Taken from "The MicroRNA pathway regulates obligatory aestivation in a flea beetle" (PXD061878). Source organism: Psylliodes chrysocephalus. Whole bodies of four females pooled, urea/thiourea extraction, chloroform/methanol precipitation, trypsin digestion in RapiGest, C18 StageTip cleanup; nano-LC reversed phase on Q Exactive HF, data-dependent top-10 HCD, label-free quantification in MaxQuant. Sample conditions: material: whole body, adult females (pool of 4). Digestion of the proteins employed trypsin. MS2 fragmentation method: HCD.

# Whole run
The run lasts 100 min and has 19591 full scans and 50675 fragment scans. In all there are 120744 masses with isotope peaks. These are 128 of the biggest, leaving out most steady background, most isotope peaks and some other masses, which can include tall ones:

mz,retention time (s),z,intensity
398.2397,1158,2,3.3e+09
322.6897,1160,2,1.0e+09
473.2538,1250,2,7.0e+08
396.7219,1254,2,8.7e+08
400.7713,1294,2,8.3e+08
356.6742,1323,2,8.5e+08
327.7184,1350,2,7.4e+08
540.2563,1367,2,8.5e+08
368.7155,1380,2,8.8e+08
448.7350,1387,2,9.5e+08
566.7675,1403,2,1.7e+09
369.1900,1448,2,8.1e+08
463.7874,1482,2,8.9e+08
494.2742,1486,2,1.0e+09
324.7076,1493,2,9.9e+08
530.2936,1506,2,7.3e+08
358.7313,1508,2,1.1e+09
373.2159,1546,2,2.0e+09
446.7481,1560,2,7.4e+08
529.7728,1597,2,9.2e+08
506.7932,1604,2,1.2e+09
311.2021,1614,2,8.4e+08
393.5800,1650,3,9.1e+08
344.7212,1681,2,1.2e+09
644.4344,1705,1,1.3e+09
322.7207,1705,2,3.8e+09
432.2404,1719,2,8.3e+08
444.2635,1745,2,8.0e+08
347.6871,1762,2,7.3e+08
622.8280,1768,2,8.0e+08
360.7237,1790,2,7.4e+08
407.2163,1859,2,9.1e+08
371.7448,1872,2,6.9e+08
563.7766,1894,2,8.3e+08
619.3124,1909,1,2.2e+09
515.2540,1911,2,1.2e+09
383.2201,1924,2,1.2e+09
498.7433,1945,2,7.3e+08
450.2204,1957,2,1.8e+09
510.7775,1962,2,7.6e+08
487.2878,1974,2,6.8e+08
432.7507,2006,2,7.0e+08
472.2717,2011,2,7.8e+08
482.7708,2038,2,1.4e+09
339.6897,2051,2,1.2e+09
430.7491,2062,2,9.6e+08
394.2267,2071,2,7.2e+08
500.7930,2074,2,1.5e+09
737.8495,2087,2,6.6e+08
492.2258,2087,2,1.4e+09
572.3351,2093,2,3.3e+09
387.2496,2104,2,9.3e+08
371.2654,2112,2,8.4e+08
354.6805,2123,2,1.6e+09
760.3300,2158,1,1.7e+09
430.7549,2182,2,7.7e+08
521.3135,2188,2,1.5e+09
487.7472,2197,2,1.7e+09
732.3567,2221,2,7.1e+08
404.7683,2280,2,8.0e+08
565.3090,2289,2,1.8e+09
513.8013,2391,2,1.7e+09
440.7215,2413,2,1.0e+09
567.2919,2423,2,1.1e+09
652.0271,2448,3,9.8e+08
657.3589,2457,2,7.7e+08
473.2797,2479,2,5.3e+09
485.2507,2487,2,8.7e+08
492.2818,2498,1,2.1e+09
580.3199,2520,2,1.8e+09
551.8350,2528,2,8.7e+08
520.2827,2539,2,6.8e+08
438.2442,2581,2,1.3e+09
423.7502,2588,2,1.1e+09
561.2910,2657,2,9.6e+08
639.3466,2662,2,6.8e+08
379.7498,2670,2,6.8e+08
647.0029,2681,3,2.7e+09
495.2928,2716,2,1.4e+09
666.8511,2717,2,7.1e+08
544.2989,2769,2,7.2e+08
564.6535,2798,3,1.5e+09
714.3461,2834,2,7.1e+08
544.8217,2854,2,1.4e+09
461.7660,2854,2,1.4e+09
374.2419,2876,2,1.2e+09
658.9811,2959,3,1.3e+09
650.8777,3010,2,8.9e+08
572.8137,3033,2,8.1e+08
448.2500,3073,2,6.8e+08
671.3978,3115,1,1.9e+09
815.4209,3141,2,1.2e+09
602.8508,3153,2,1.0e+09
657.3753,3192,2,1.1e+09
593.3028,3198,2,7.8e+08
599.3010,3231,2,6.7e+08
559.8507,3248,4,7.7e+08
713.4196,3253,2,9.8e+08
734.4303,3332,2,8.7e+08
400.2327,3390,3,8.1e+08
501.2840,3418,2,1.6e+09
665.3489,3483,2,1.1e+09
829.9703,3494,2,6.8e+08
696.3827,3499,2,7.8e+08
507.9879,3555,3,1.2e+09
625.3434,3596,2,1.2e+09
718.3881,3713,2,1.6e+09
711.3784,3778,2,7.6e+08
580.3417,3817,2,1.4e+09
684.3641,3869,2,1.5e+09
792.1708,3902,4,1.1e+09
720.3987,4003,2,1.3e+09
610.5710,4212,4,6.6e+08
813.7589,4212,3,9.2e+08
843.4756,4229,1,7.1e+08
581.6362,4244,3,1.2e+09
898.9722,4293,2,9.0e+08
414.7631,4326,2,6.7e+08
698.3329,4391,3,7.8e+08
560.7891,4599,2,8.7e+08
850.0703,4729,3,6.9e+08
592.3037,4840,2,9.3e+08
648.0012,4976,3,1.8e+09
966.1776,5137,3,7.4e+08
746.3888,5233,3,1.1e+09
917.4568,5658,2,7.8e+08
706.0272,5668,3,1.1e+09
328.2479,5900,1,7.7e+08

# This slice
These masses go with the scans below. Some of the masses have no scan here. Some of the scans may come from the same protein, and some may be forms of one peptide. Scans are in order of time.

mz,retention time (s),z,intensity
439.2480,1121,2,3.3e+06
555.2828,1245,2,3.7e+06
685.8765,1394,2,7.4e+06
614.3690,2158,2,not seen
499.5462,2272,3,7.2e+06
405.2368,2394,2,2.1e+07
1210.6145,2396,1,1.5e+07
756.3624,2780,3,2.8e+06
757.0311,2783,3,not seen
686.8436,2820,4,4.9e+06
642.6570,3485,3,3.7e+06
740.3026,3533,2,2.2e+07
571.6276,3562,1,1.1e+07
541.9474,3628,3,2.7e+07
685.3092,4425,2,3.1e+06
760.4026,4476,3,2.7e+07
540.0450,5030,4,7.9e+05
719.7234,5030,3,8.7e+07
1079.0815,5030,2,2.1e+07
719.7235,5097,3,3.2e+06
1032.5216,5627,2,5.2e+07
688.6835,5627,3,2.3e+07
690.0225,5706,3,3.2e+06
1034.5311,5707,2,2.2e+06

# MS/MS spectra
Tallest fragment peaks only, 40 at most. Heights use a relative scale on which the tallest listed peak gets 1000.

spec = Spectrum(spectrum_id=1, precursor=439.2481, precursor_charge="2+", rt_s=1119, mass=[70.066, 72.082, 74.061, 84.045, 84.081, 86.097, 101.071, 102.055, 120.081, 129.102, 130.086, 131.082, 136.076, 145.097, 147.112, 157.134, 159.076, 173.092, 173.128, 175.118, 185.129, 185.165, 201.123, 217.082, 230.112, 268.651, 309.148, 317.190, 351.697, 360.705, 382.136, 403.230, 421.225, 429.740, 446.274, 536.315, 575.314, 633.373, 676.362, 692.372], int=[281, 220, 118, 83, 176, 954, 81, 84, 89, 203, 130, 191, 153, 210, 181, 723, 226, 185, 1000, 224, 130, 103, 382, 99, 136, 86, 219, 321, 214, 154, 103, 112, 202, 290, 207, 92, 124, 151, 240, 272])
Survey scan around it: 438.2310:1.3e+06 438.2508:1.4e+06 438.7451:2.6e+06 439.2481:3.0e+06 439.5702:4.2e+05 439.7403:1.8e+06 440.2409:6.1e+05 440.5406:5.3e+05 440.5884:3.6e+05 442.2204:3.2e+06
Annotated peaks:
- y1+, 175.12
- y4+, 446.27
- y5+, 575.31
- y6+, 676.36
- b2+, 201.12
- a2+, 173.13
- precursor-H2O++, 429.74
- immonium T, 74.06
- immonium E-H2O, 84.05
- immonium L/I, 86.10
- immonium E, 102.06
Match: SLTEGTIR with an M+1 precursor - 90%
Protein: Tensin (PSYICH_LOCUS6103, A0A9P0CUZ5)

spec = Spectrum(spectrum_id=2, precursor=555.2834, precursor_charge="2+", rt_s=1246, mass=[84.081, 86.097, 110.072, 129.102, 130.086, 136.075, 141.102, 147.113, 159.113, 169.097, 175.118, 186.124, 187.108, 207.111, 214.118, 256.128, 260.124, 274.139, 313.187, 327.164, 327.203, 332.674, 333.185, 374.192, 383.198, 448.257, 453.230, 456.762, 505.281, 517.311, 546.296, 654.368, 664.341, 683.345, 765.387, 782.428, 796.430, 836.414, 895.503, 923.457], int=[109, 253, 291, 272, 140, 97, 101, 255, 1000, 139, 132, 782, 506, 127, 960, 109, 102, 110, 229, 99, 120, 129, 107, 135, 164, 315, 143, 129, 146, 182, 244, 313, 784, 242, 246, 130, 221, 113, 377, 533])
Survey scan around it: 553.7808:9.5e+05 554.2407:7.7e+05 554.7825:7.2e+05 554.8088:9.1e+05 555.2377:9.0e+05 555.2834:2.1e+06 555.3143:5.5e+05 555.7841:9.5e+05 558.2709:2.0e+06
Annotated peaks:
- y1+, 175.12
- y6+, 664.34
- y6++, 332.67
- y7+, 765.39
- y7++, 383.20
- y9+, 923.46
- b2+, 187.11
- b3+, 274.14
- y7-H2O++, 374.19
- y9-H2O++, 453.23
- b2-H2O+, 169.10
- b3-H2O+, 256.13
- b4-H2O+, 327.16
- a2+, 159.11
- int. SAT, 260.12
Match: SVSATPTSGFR - 99%
Protein: Tensin (PSYICH_LOCUS6103, A0A9P0CUZ5)

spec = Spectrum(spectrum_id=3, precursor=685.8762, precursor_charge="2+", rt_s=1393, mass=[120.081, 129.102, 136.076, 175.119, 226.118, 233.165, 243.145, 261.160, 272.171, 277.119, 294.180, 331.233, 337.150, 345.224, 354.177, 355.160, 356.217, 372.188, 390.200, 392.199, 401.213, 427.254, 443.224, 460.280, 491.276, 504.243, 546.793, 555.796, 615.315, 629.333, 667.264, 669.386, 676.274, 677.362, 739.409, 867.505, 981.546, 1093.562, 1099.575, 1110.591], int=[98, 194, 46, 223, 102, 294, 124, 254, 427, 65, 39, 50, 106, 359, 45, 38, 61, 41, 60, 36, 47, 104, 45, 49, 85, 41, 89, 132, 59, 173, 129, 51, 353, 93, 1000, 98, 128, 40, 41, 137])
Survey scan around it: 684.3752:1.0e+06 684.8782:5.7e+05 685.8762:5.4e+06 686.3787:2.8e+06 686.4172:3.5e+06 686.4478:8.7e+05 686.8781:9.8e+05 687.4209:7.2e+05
Annotated peaks:
- y1+, 175.12
- y2+, 272.17
- y3+, 401.21
- y6+, 739.41
- y7+, 867.51
- y8+, 981.55
- y8++, 491.28
- y9+, 1110.59
- y9++, 555.80
- y10++, 629.33
- b2+, 261.16
- b3+, 390.20
- b4+, 504.24
- b9+, 1099.58
- y9-NH3+, 1093.56
- y9-H2O++, 546.79
- b2-H2O+, 243.15
- b3-H2O+, 372.19
- b5-NH3+, 615.32
- a2+, 233.17
- precursor-NH3++, 677.36
- int. FE, 277.12
- int. QEP-H2O, 337.15
- int. QEP, 355.16
- immonium F, 120.08
Match: LFENKPLQEPR - 99%
Protein: Uncharacterized protein (PSYICH_LOCUS14928, A0A9P0GMS7)

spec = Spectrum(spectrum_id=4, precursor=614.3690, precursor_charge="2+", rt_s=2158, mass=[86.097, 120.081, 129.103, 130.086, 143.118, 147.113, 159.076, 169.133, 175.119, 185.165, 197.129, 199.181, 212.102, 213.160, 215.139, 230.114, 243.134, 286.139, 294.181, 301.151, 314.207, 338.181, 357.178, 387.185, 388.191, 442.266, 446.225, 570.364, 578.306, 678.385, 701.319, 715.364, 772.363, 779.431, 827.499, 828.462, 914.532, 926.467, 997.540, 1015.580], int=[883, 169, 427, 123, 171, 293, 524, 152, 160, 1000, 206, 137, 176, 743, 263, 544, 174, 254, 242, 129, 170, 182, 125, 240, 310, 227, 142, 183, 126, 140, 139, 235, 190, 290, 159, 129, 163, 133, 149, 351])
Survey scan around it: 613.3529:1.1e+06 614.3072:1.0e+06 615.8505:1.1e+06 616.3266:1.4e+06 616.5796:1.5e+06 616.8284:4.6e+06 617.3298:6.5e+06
Annotated peaks:
- y4+, 442.27
- y5+, 570.36
- y8+, 827.50
- y9+, 914.53
- y10+, 1015.58
- b2+, 213.16
- b3+, 314.21
- a2+, 185.17
- immonium L/I, 86.10
Match: VLTSSGIKPNIV - 90%
Protein: Tensin (PSYICH_LOCUS6103, A0A9P0CUZ5)

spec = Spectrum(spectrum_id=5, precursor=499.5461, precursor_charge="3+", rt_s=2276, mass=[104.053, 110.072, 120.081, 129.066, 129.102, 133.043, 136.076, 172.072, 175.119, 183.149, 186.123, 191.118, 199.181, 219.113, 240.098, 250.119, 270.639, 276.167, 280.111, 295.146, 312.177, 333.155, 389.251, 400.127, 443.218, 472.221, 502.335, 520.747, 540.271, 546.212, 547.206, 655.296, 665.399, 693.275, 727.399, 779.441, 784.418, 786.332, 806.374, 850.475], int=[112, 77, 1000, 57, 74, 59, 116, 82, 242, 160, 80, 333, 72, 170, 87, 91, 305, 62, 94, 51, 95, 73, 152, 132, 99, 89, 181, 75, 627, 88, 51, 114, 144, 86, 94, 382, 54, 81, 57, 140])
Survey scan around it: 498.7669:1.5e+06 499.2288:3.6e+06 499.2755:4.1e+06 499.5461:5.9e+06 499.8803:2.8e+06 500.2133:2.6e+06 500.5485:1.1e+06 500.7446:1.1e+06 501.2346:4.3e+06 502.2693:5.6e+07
Annotated peaks:
- y1+, 175.12
- y2+, 312.18
- y3+, 443.22
- y4+, 540.27
- y4++, 270.64
- y5+, 655.30
- y6+, 786.33
- b2-NH3+, 240.10
- b3-NH3+, 400.13
- b4-H2O+, 546.21
- b5-H2O+, 693.28
- int. FF, 295.15
- immonium M, 104.05
- immonium H, 110.07
- immonium F, 120.08
- immonium C(cam), 133.04
Match: QQC[+57.0215]FFMDPMHR - 99%
Protein: Uncharacterized protein (PSYICH_LOCUS14928, A0A9P0GMS7)
Looks chimeric with: FANYLLTR (2+, m/z 499.28): b2+ 219.11, y2+ 276.17, b3+ 333.16, y3+ 389.25, y4+ 502.34, y5+ 665.40, y6+ 779.44, y7+ 850.48

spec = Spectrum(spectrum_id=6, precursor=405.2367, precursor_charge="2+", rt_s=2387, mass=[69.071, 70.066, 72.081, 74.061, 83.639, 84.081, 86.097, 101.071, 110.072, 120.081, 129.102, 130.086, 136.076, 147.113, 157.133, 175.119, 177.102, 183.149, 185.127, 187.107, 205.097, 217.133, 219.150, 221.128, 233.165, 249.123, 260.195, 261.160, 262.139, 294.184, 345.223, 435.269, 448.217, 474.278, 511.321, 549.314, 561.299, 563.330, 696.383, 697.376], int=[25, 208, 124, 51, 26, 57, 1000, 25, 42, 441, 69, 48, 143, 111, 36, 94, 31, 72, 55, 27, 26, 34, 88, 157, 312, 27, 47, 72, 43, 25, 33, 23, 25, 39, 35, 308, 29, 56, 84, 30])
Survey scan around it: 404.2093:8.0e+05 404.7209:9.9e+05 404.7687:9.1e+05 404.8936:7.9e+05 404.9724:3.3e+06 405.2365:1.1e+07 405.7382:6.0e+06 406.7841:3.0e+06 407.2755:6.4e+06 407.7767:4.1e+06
Annotated peaks:
- y1+, 175.12
- y3+, 345.22
- y5+, 549.31
- y6+, 696.38
- b2+, 261.16
- a2+, 233.17
- int. FG-CO, 177.10
- int. FG, 205.10
- immonium V, 72.08
- immonium L/I, 86.10
- immonium F, 120.08
Match: IFGFVAR - 95%
Protein: Tensin (PSYICH_LOCUS6103, A0A9P0CUZ5)

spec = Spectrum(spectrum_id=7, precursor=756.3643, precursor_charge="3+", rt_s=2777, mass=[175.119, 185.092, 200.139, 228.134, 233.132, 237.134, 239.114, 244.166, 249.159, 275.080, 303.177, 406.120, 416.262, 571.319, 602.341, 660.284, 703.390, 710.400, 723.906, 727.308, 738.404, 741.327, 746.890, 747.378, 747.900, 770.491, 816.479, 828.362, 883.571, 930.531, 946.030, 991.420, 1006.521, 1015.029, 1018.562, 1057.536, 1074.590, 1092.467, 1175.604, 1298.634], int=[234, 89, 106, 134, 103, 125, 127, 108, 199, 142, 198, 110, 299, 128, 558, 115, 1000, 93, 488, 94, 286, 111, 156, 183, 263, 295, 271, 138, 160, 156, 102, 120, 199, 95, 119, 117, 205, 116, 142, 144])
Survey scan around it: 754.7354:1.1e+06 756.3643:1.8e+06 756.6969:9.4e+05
Annotated peaks:
- y1+, 175.12
- y2+, 303.18
- y3+, 416.26
- y4+, 602.34
- y5+, 703.39
- y6+, 816.48
- y7+, 930.53
- y9+, 1074.59
- y10+, 1175.60
- b2+, 185.09
- b6+, 727.31
- b7+, 828.36
- b8+, 991.42
- b9+, 1092.47
- y9-NH3+, 1057.54
- b12-H2O++, 660.28
- int. NL-CO, 200.14
- int. NL, 228.13
- int. PEFHET, 741.33
Match: SPEFHETYTTGSNLTWLQR - 99%
Protein: Tensin (PSYICH_LOCUS6103, A0A9P0CUZ5)

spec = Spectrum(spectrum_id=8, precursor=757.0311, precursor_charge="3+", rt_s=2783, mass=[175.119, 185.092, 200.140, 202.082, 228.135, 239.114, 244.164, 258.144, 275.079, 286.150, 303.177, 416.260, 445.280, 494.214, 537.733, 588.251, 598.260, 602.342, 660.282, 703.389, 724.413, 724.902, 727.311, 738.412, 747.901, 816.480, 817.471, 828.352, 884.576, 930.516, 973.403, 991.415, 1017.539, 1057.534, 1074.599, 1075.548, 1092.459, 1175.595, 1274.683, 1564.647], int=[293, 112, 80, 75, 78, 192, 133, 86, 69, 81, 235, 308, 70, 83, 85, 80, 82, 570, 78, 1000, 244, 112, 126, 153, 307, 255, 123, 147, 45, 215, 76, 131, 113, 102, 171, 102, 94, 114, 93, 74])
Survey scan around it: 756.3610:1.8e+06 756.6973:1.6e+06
Annotated peaks:
- y1+, 175.12
- y2+, 303.18
- y3+, 416.26
- y4+, 602.34
- y5+, 703.39
- y6+, 816.48
- y7+, 930.52
- y8+, 1017.54
- b2+, 185.09
- b5+, 598.26
- b6+, 727.31
- b7+, 828.35
- b8+, 991.42
- b9+, 1092.46
- y2-NH3+, 286.15
- y9-NH3+, 1057.53
- b8-H2O+, 973.40
- b9-H2O++, 537.73
- b10-H2O++, 588.25
- b12-H2O++, 660.28
- int. NL-CO, 200.14
- int. SN, 202.08
- int. NL, 228.14
Match: SPEFHETYTTGSNLTWLQR with an M+2 precursor - 99%
Protein: Tensin (PSYICH_LOCUS6103, A0A9P0CUZ5)

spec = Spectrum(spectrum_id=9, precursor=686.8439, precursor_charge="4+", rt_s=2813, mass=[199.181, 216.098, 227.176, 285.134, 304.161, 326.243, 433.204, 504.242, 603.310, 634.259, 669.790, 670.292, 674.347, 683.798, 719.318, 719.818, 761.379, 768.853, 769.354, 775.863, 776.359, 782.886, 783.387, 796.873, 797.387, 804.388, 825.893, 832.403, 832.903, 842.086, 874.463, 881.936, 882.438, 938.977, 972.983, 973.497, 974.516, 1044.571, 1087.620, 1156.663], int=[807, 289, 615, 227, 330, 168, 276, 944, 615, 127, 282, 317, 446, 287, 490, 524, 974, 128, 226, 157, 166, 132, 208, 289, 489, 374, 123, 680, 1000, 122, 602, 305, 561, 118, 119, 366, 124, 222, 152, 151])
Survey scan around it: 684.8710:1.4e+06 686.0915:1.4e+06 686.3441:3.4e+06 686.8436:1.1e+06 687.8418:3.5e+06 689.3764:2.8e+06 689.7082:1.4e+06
Annotated peaks: nothing assigned
Match: unassigned

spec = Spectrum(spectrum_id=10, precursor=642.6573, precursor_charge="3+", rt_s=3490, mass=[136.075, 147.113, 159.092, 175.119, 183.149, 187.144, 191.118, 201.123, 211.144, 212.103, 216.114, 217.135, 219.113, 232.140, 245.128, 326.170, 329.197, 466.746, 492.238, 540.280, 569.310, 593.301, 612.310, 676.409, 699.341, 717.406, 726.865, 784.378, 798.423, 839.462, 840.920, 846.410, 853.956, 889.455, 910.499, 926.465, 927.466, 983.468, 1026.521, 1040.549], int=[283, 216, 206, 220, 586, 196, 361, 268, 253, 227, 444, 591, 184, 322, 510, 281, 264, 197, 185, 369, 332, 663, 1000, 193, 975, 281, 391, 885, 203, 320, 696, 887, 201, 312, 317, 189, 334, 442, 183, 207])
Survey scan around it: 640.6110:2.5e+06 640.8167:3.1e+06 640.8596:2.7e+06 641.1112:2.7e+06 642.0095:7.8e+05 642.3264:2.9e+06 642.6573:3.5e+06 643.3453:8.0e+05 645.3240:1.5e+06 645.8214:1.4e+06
Annotated peaks:
- y1+, 175.12
- y2+, 232.14
- y6+, 612.31
- y7+, 699.34
- y8+, 846.41
- y9+, 983.47
- y9++, 492.24
- y14++, 726.87
- y15++, 784.38
- y16++, 840.92
- y17++, 889.46
- y17+++, 593.30
- b2+, 245.13
- b10++, 540.28
- a2+, 217.14
- int. PL-CO, 183.15
- int. PL, 211.14
- int. PLD, 326.17
Match: FPLDGAVELHFSPGPEGR with an M+1 precursor - 99%
Protein: Tensin (PSYICH_LOCUS6103, A0A9P0CUZ5)

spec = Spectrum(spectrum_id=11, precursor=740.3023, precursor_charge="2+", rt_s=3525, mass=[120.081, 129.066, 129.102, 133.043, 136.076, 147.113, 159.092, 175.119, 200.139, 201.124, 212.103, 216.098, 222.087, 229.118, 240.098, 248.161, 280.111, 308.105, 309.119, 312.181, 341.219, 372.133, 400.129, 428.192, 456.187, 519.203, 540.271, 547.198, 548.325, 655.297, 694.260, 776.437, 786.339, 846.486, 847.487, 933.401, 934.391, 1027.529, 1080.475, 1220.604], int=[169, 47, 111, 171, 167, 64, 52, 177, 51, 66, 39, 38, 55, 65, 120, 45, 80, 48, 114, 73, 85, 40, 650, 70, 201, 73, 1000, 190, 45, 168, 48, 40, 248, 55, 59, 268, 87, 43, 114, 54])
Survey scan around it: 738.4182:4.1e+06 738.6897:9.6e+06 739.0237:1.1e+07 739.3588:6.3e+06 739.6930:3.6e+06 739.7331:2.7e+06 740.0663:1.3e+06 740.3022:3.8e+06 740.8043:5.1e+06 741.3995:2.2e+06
Compared with scan 5, this peptide measures about 17.03 Da lighter. Shared peaks include that scan's y1+, y2+, y4+, y5+ and y6+.
Annotated peaks:
- y1+, 175.12
- y2+, 312.18
- y4+, 540.27
- y5+, 655.30
- y6+, 786.34
- y7+, 933.40
- y8+, 1080.48
- b2+, 240.10
- b3+, 400.13
- b4+, 547.20
- b5+, 694.26
- b2-H2O+, 222.09
- a2+, 212.10
- a3+, 372.13
- a4+, 519.20
- int. C[+57.0215]F-CO, 280.11
- int. C[+57.0215]F, 308.11
- immonium F, 120.08
- immonium C(cam), 133.04
Match: [-17.0265]-QQC[+57.0215]FFMDPMHR - 99%
Protein: Uncharacterized protein (PSYICH_LOCUS14928, A0A9P0GMS7)

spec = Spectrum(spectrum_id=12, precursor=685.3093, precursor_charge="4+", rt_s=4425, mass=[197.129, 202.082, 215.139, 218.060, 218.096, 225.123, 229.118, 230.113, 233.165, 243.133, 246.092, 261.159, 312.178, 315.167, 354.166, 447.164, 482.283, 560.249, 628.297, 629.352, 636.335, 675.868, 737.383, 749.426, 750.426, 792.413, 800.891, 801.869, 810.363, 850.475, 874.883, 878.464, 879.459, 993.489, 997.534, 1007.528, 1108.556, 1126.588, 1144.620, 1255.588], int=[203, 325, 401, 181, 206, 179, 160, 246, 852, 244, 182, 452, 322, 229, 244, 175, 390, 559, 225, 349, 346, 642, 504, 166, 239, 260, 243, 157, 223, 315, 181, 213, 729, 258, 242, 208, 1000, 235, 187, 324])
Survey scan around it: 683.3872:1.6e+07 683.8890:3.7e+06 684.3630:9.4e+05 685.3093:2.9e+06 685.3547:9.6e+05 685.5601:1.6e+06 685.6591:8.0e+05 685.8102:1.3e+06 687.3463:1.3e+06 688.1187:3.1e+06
Annotated peaks:
- y2+, 312.18
- y4+, 482.28
- y5+, 629.35
- y6+, 792.41
- y8+, 993.49
- y10+, 1255.59
- y10++, 628.30
- y13++, 810.36
- y14++, 874.88
- b2+, 246.09
- b4+, 447.16
- b5+, 560.25
- a2+, 218.10
- int. SNL, 315.17
Match: NMSNLIGC[+57.0215]VESNYFDNSYFGIHR with an M+1 precursor - 99%
Protein: Uncharacterized protein (PSYICH_LOCUS14928, A0A9P0GMS7)

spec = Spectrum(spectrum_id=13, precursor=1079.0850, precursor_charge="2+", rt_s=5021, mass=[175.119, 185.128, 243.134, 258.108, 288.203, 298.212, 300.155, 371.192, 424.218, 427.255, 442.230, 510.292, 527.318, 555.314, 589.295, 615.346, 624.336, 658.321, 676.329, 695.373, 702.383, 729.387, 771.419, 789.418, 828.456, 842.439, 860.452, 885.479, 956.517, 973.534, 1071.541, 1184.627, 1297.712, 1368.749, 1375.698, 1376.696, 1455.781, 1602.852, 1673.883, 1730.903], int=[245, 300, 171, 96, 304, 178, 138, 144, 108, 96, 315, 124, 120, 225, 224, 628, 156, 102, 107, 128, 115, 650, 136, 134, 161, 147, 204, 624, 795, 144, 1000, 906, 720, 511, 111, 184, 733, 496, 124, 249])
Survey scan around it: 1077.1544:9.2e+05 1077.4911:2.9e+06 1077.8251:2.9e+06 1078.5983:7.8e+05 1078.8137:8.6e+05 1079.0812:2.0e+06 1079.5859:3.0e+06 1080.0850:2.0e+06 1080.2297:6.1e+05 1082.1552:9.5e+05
Annotated peaks:
- y1+, 175.12
- y2+, 288.20
- y5+, 615.35
- y6+, 729.39
- y7+, 828.46
- y8+, 885.48
- y9+, 956.52
- y10+, 1071.54
- y11+, 1184.63
- y12+, 1297.71
- y13+, 1368.75
- y14+, 1455.78
- y15+, 1602.85
- y16+, 1673.88
- y17+, 1730.90
- b2+, 185.13
- b3+, 298.21
- b4+, 427.26
- b6+, 555.31
- b7+, 702.38
- b8+, 789.42
- b9+, 860.45
- b10+, 973.53
- b9-H2O+, 842.44
- a6+, 527.32
- int. LE, 243.13
- int. EGA, 258.11
- int. LEG, 300.16
- int. ALEG, 371.19
Match: LALEGAFSALLDAGVNPTEIR - 99%
Protein: Uncharacterized protein (PSYICH_LOCUS14928, A0A9P0GMS7)

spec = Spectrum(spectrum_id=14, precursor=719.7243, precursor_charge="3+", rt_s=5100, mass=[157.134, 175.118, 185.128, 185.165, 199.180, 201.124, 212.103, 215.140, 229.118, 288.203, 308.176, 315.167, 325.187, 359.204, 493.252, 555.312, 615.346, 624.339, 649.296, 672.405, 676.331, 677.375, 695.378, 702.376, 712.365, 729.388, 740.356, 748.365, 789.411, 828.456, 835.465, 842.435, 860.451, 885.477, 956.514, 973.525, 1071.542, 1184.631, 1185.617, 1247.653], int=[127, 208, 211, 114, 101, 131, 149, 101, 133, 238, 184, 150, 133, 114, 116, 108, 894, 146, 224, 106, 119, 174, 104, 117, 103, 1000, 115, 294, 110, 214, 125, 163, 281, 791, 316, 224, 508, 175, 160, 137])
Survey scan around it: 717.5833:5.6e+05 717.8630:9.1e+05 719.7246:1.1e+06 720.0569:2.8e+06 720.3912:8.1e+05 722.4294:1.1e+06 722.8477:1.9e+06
Same neutral mass as scan 13, at another charge. The peaks in common include that scan's y2+, y5+, y6+, y7+, y8+, y9+, y10+ and y11+.
Annotated peaks:
- y1+, 175.12
- y2+, 288.20
- y5+, 615.35
- y5++, 308.18
- y6+, 729.39
- y7+, 828.46
- y8+, 885.48
- y9+, 956.51
- y10+, 1071.54
- y11+, 1184.63
- b2+, 185.13
- b6+, 555.31
- b7+, 702.38
- b8+, 789.41
- b9+, 860.45
- b10+, 973.53
- y6-NH3+, 712.37
- b9-H2O+, 842.44
- a2+, 157.13
- int. LD-CO, 201.12
- int. NP, 212.10
- int. LD, 229.12
Match: LALEGAFSALLDAGVNPTEIR - 99%
Protein: Uncharacterized protein (PSYICH_LOCUS14928, A0A9P0GMS7)

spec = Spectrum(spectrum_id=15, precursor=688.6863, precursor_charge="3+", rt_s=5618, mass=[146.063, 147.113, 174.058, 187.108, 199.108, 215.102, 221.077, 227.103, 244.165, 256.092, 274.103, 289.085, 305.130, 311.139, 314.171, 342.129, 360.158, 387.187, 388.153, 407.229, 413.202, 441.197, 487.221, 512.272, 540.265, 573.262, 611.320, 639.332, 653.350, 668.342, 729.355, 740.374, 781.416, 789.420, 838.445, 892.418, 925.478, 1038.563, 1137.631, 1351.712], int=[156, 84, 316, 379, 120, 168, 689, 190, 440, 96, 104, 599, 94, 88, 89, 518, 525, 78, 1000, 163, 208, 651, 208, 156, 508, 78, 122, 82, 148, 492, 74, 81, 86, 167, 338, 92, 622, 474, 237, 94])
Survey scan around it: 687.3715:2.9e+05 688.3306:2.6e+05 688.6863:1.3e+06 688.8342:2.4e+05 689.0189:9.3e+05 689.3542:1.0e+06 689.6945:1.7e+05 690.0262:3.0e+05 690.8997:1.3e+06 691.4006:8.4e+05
Annotated peaks:
- y1+, 147.11
- y2+, 244.17
- y3+, 407.23
- y5+, 611.32
- y6+, 668.34
- y8+, 838.45
- y9+, 925.48
- y10+, 1038.56
- y11+, 1137.63
- y13+, 1351.71
- y15++, 789.42
- b1+, 174.06
- b2+, 289.09
- b3+, 388.15
- b4+, 487.22
- a1+, 146.06
- a3+, 360.16
- int. DV-CO, 187.11
- int. PE-CO, 199.11
- int. DV, 215.10
- int. PE, 227.10
- int. FY, 311.14
- int. DVV, 314.17
- int. PED, 342.13
- int. VPED, 441.20
- int. PEDVV, 540.27
- int. PEDVVI, 653.35
Match: [+42.0106]-MDVVPEDVVISGIGGFYPK - 99%
Protein: Uncharacterized protein (PSYICH_LOCUS14928, A0A9P0GMS7)

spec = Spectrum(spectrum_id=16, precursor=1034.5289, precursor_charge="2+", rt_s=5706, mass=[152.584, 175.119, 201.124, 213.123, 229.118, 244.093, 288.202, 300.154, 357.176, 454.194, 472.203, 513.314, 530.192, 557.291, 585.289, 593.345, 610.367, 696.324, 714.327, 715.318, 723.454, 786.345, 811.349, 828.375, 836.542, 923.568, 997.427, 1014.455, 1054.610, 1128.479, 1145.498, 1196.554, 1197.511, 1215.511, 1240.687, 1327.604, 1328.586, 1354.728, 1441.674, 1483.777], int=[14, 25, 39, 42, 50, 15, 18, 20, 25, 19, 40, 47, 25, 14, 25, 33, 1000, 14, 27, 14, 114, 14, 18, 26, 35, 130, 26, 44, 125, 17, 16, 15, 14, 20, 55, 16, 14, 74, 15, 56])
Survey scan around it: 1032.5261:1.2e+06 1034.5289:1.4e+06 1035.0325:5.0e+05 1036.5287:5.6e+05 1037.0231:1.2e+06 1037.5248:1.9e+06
Annotated peaks:
- y1+, 175.12
- y2+, 288.20
- y4+, 513.31
- y5+, 610.37
- y6+, 723.45
- y7+, 836.54
- y8+, 923.57
- y9+, 1054.61
- y10+, 1240.69
- y11+, 1354.73
- y12+, 1483.78
- b2+, 229.12
- b3+, 300.15
- b4+, 357.18
- b5+, 472.20
- b6+, 585.29
- b7+, 714.33
- b8+, 828.38
- b9+, 1014.46
- b10+, 1145.50
- y5-NH3+, 593.35
- b5-H2O+, 454.19
- b7-H2O+, 696.32
- b8-NH3+, 811.35
- b9-NH3+, 997.43
- b10-NH3+, 1128.48
- b11-NH3+, 1215.51
- b12-H2O+, 1327.60
- b12-NH3+, 1328.59
- b13-NH3+, 1441.67
- a2+, 201.12
- a6+, 557.29
- int. EN, 244.09
Match: DLAGDLENWMSLLPPQLR - 99%
Protein: Phosphatidylinositol-specific phospholipase C X domain-containing protein (PSYICH_LOCUS3569, A0A9P0CM97)

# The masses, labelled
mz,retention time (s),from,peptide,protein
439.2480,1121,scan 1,SLTEGTIR with an M+1 precursor,Tensin (A0A9P0CUZ5)
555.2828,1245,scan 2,SVSATPTSGFR,Tensin (A0A9P0CUZ5)
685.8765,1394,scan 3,LFENKPLQEPR,Uncharacterized protein (A0A9P0GMS7)
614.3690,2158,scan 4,VLTSSGIKPNIV,Tensin (A0A9P0CUZ5)
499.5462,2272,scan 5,QQC[+57.0215]FFMDPMHR,Uncharacterized protein (A0A9P0GMS7)
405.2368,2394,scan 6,IFGFVAR,Tensin (A0A9P0CUZ5)
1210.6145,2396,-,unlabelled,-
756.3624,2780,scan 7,SPEFHETYTTGSNLTWLQR,Tensin (A0A9P0CUZ5)
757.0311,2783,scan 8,SPEFHETYTTGSNLTWLQR with an M+2 precursor,Tensin (A0A9P0CUZ5)
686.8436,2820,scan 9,unlabelled,-
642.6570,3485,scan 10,FPLDGAVELHFSPGPEGR with an M+1 precursor,Tensin (A0A9P0CUZ5)
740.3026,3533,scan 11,[-17.0265]-QQC[+57.0215]FFMDPMHR,Uncharacterized protein (A0A9P0GMS7)
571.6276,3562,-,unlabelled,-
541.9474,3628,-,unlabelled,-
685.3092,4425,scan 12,NMSNLIGC[+57.0215]VESNYFDNSYFGIHR with an M+1 precursor,Uncharacterized protein (A0A9P0GMS7)
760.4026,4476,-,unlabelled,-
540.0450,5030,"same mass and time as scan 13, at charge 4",LALEGAFSALLDAGVNPTEIR,Uncharacterized protein (A0A9P0GMS7)
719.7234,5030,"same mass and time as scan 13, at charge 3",LALEGAFSALLDAGVNPTEIR,Uncharacterized protein (A0A9P0GMS7)
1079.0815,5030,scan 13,LALEGAFSALLDAGVNPTEIR,Uncharacterized protein (A0A9P0GMS7)
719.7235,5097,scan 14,LALEGAFSALLDAGVNPTEIR,Uncharacterized protein (A0A9P0GMS7)
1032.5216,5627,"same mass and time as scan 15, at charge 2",[+42.0106]-MDVVPEDVVISGIGGFYPK,Uncharacterized protein (A0A9P0GMS7)
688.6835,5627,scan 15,[+42.0106]-MDVVPEDVVISGIGGFYPK,Uncharacterized protein (A0A9P0GMS7)
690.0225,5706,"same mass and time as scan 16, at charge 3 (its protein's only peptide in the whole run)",DLAGDLENWMSLLPPQLR,Phosphatidylinositol-specific phospholipase C X domain-containing protein (A0A9P0CM97) (rests on one peptide)
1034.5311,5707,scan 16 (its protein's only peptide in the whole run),DLAGDLENWMSLLPPQLR,Phosphatidylinositol-specific phospholipase C X domain-containing protein (A0A9P0CM97) (rests on one peptide)

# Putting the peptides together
- Scans 1, 2, 4, 6, 7, 8 and 10: 6 peptides of Tensin (PSYICH_LOCUS6103, A0A9P0CUZ5). These scans cover residues 447-464, 759-766, 803-821, 1150-1160, 1442-1448 and 1481-1492 of its 1492 residues.
- Scans 3, 5, 11, 12, 13, 14 and 15: 5 peptides of Uncharacterized protein (PSYICH_LOCUS14928, A0A9P0GMS7). These scans cover residues 1-19, 30-40 and 46-100 of its 2132 residues.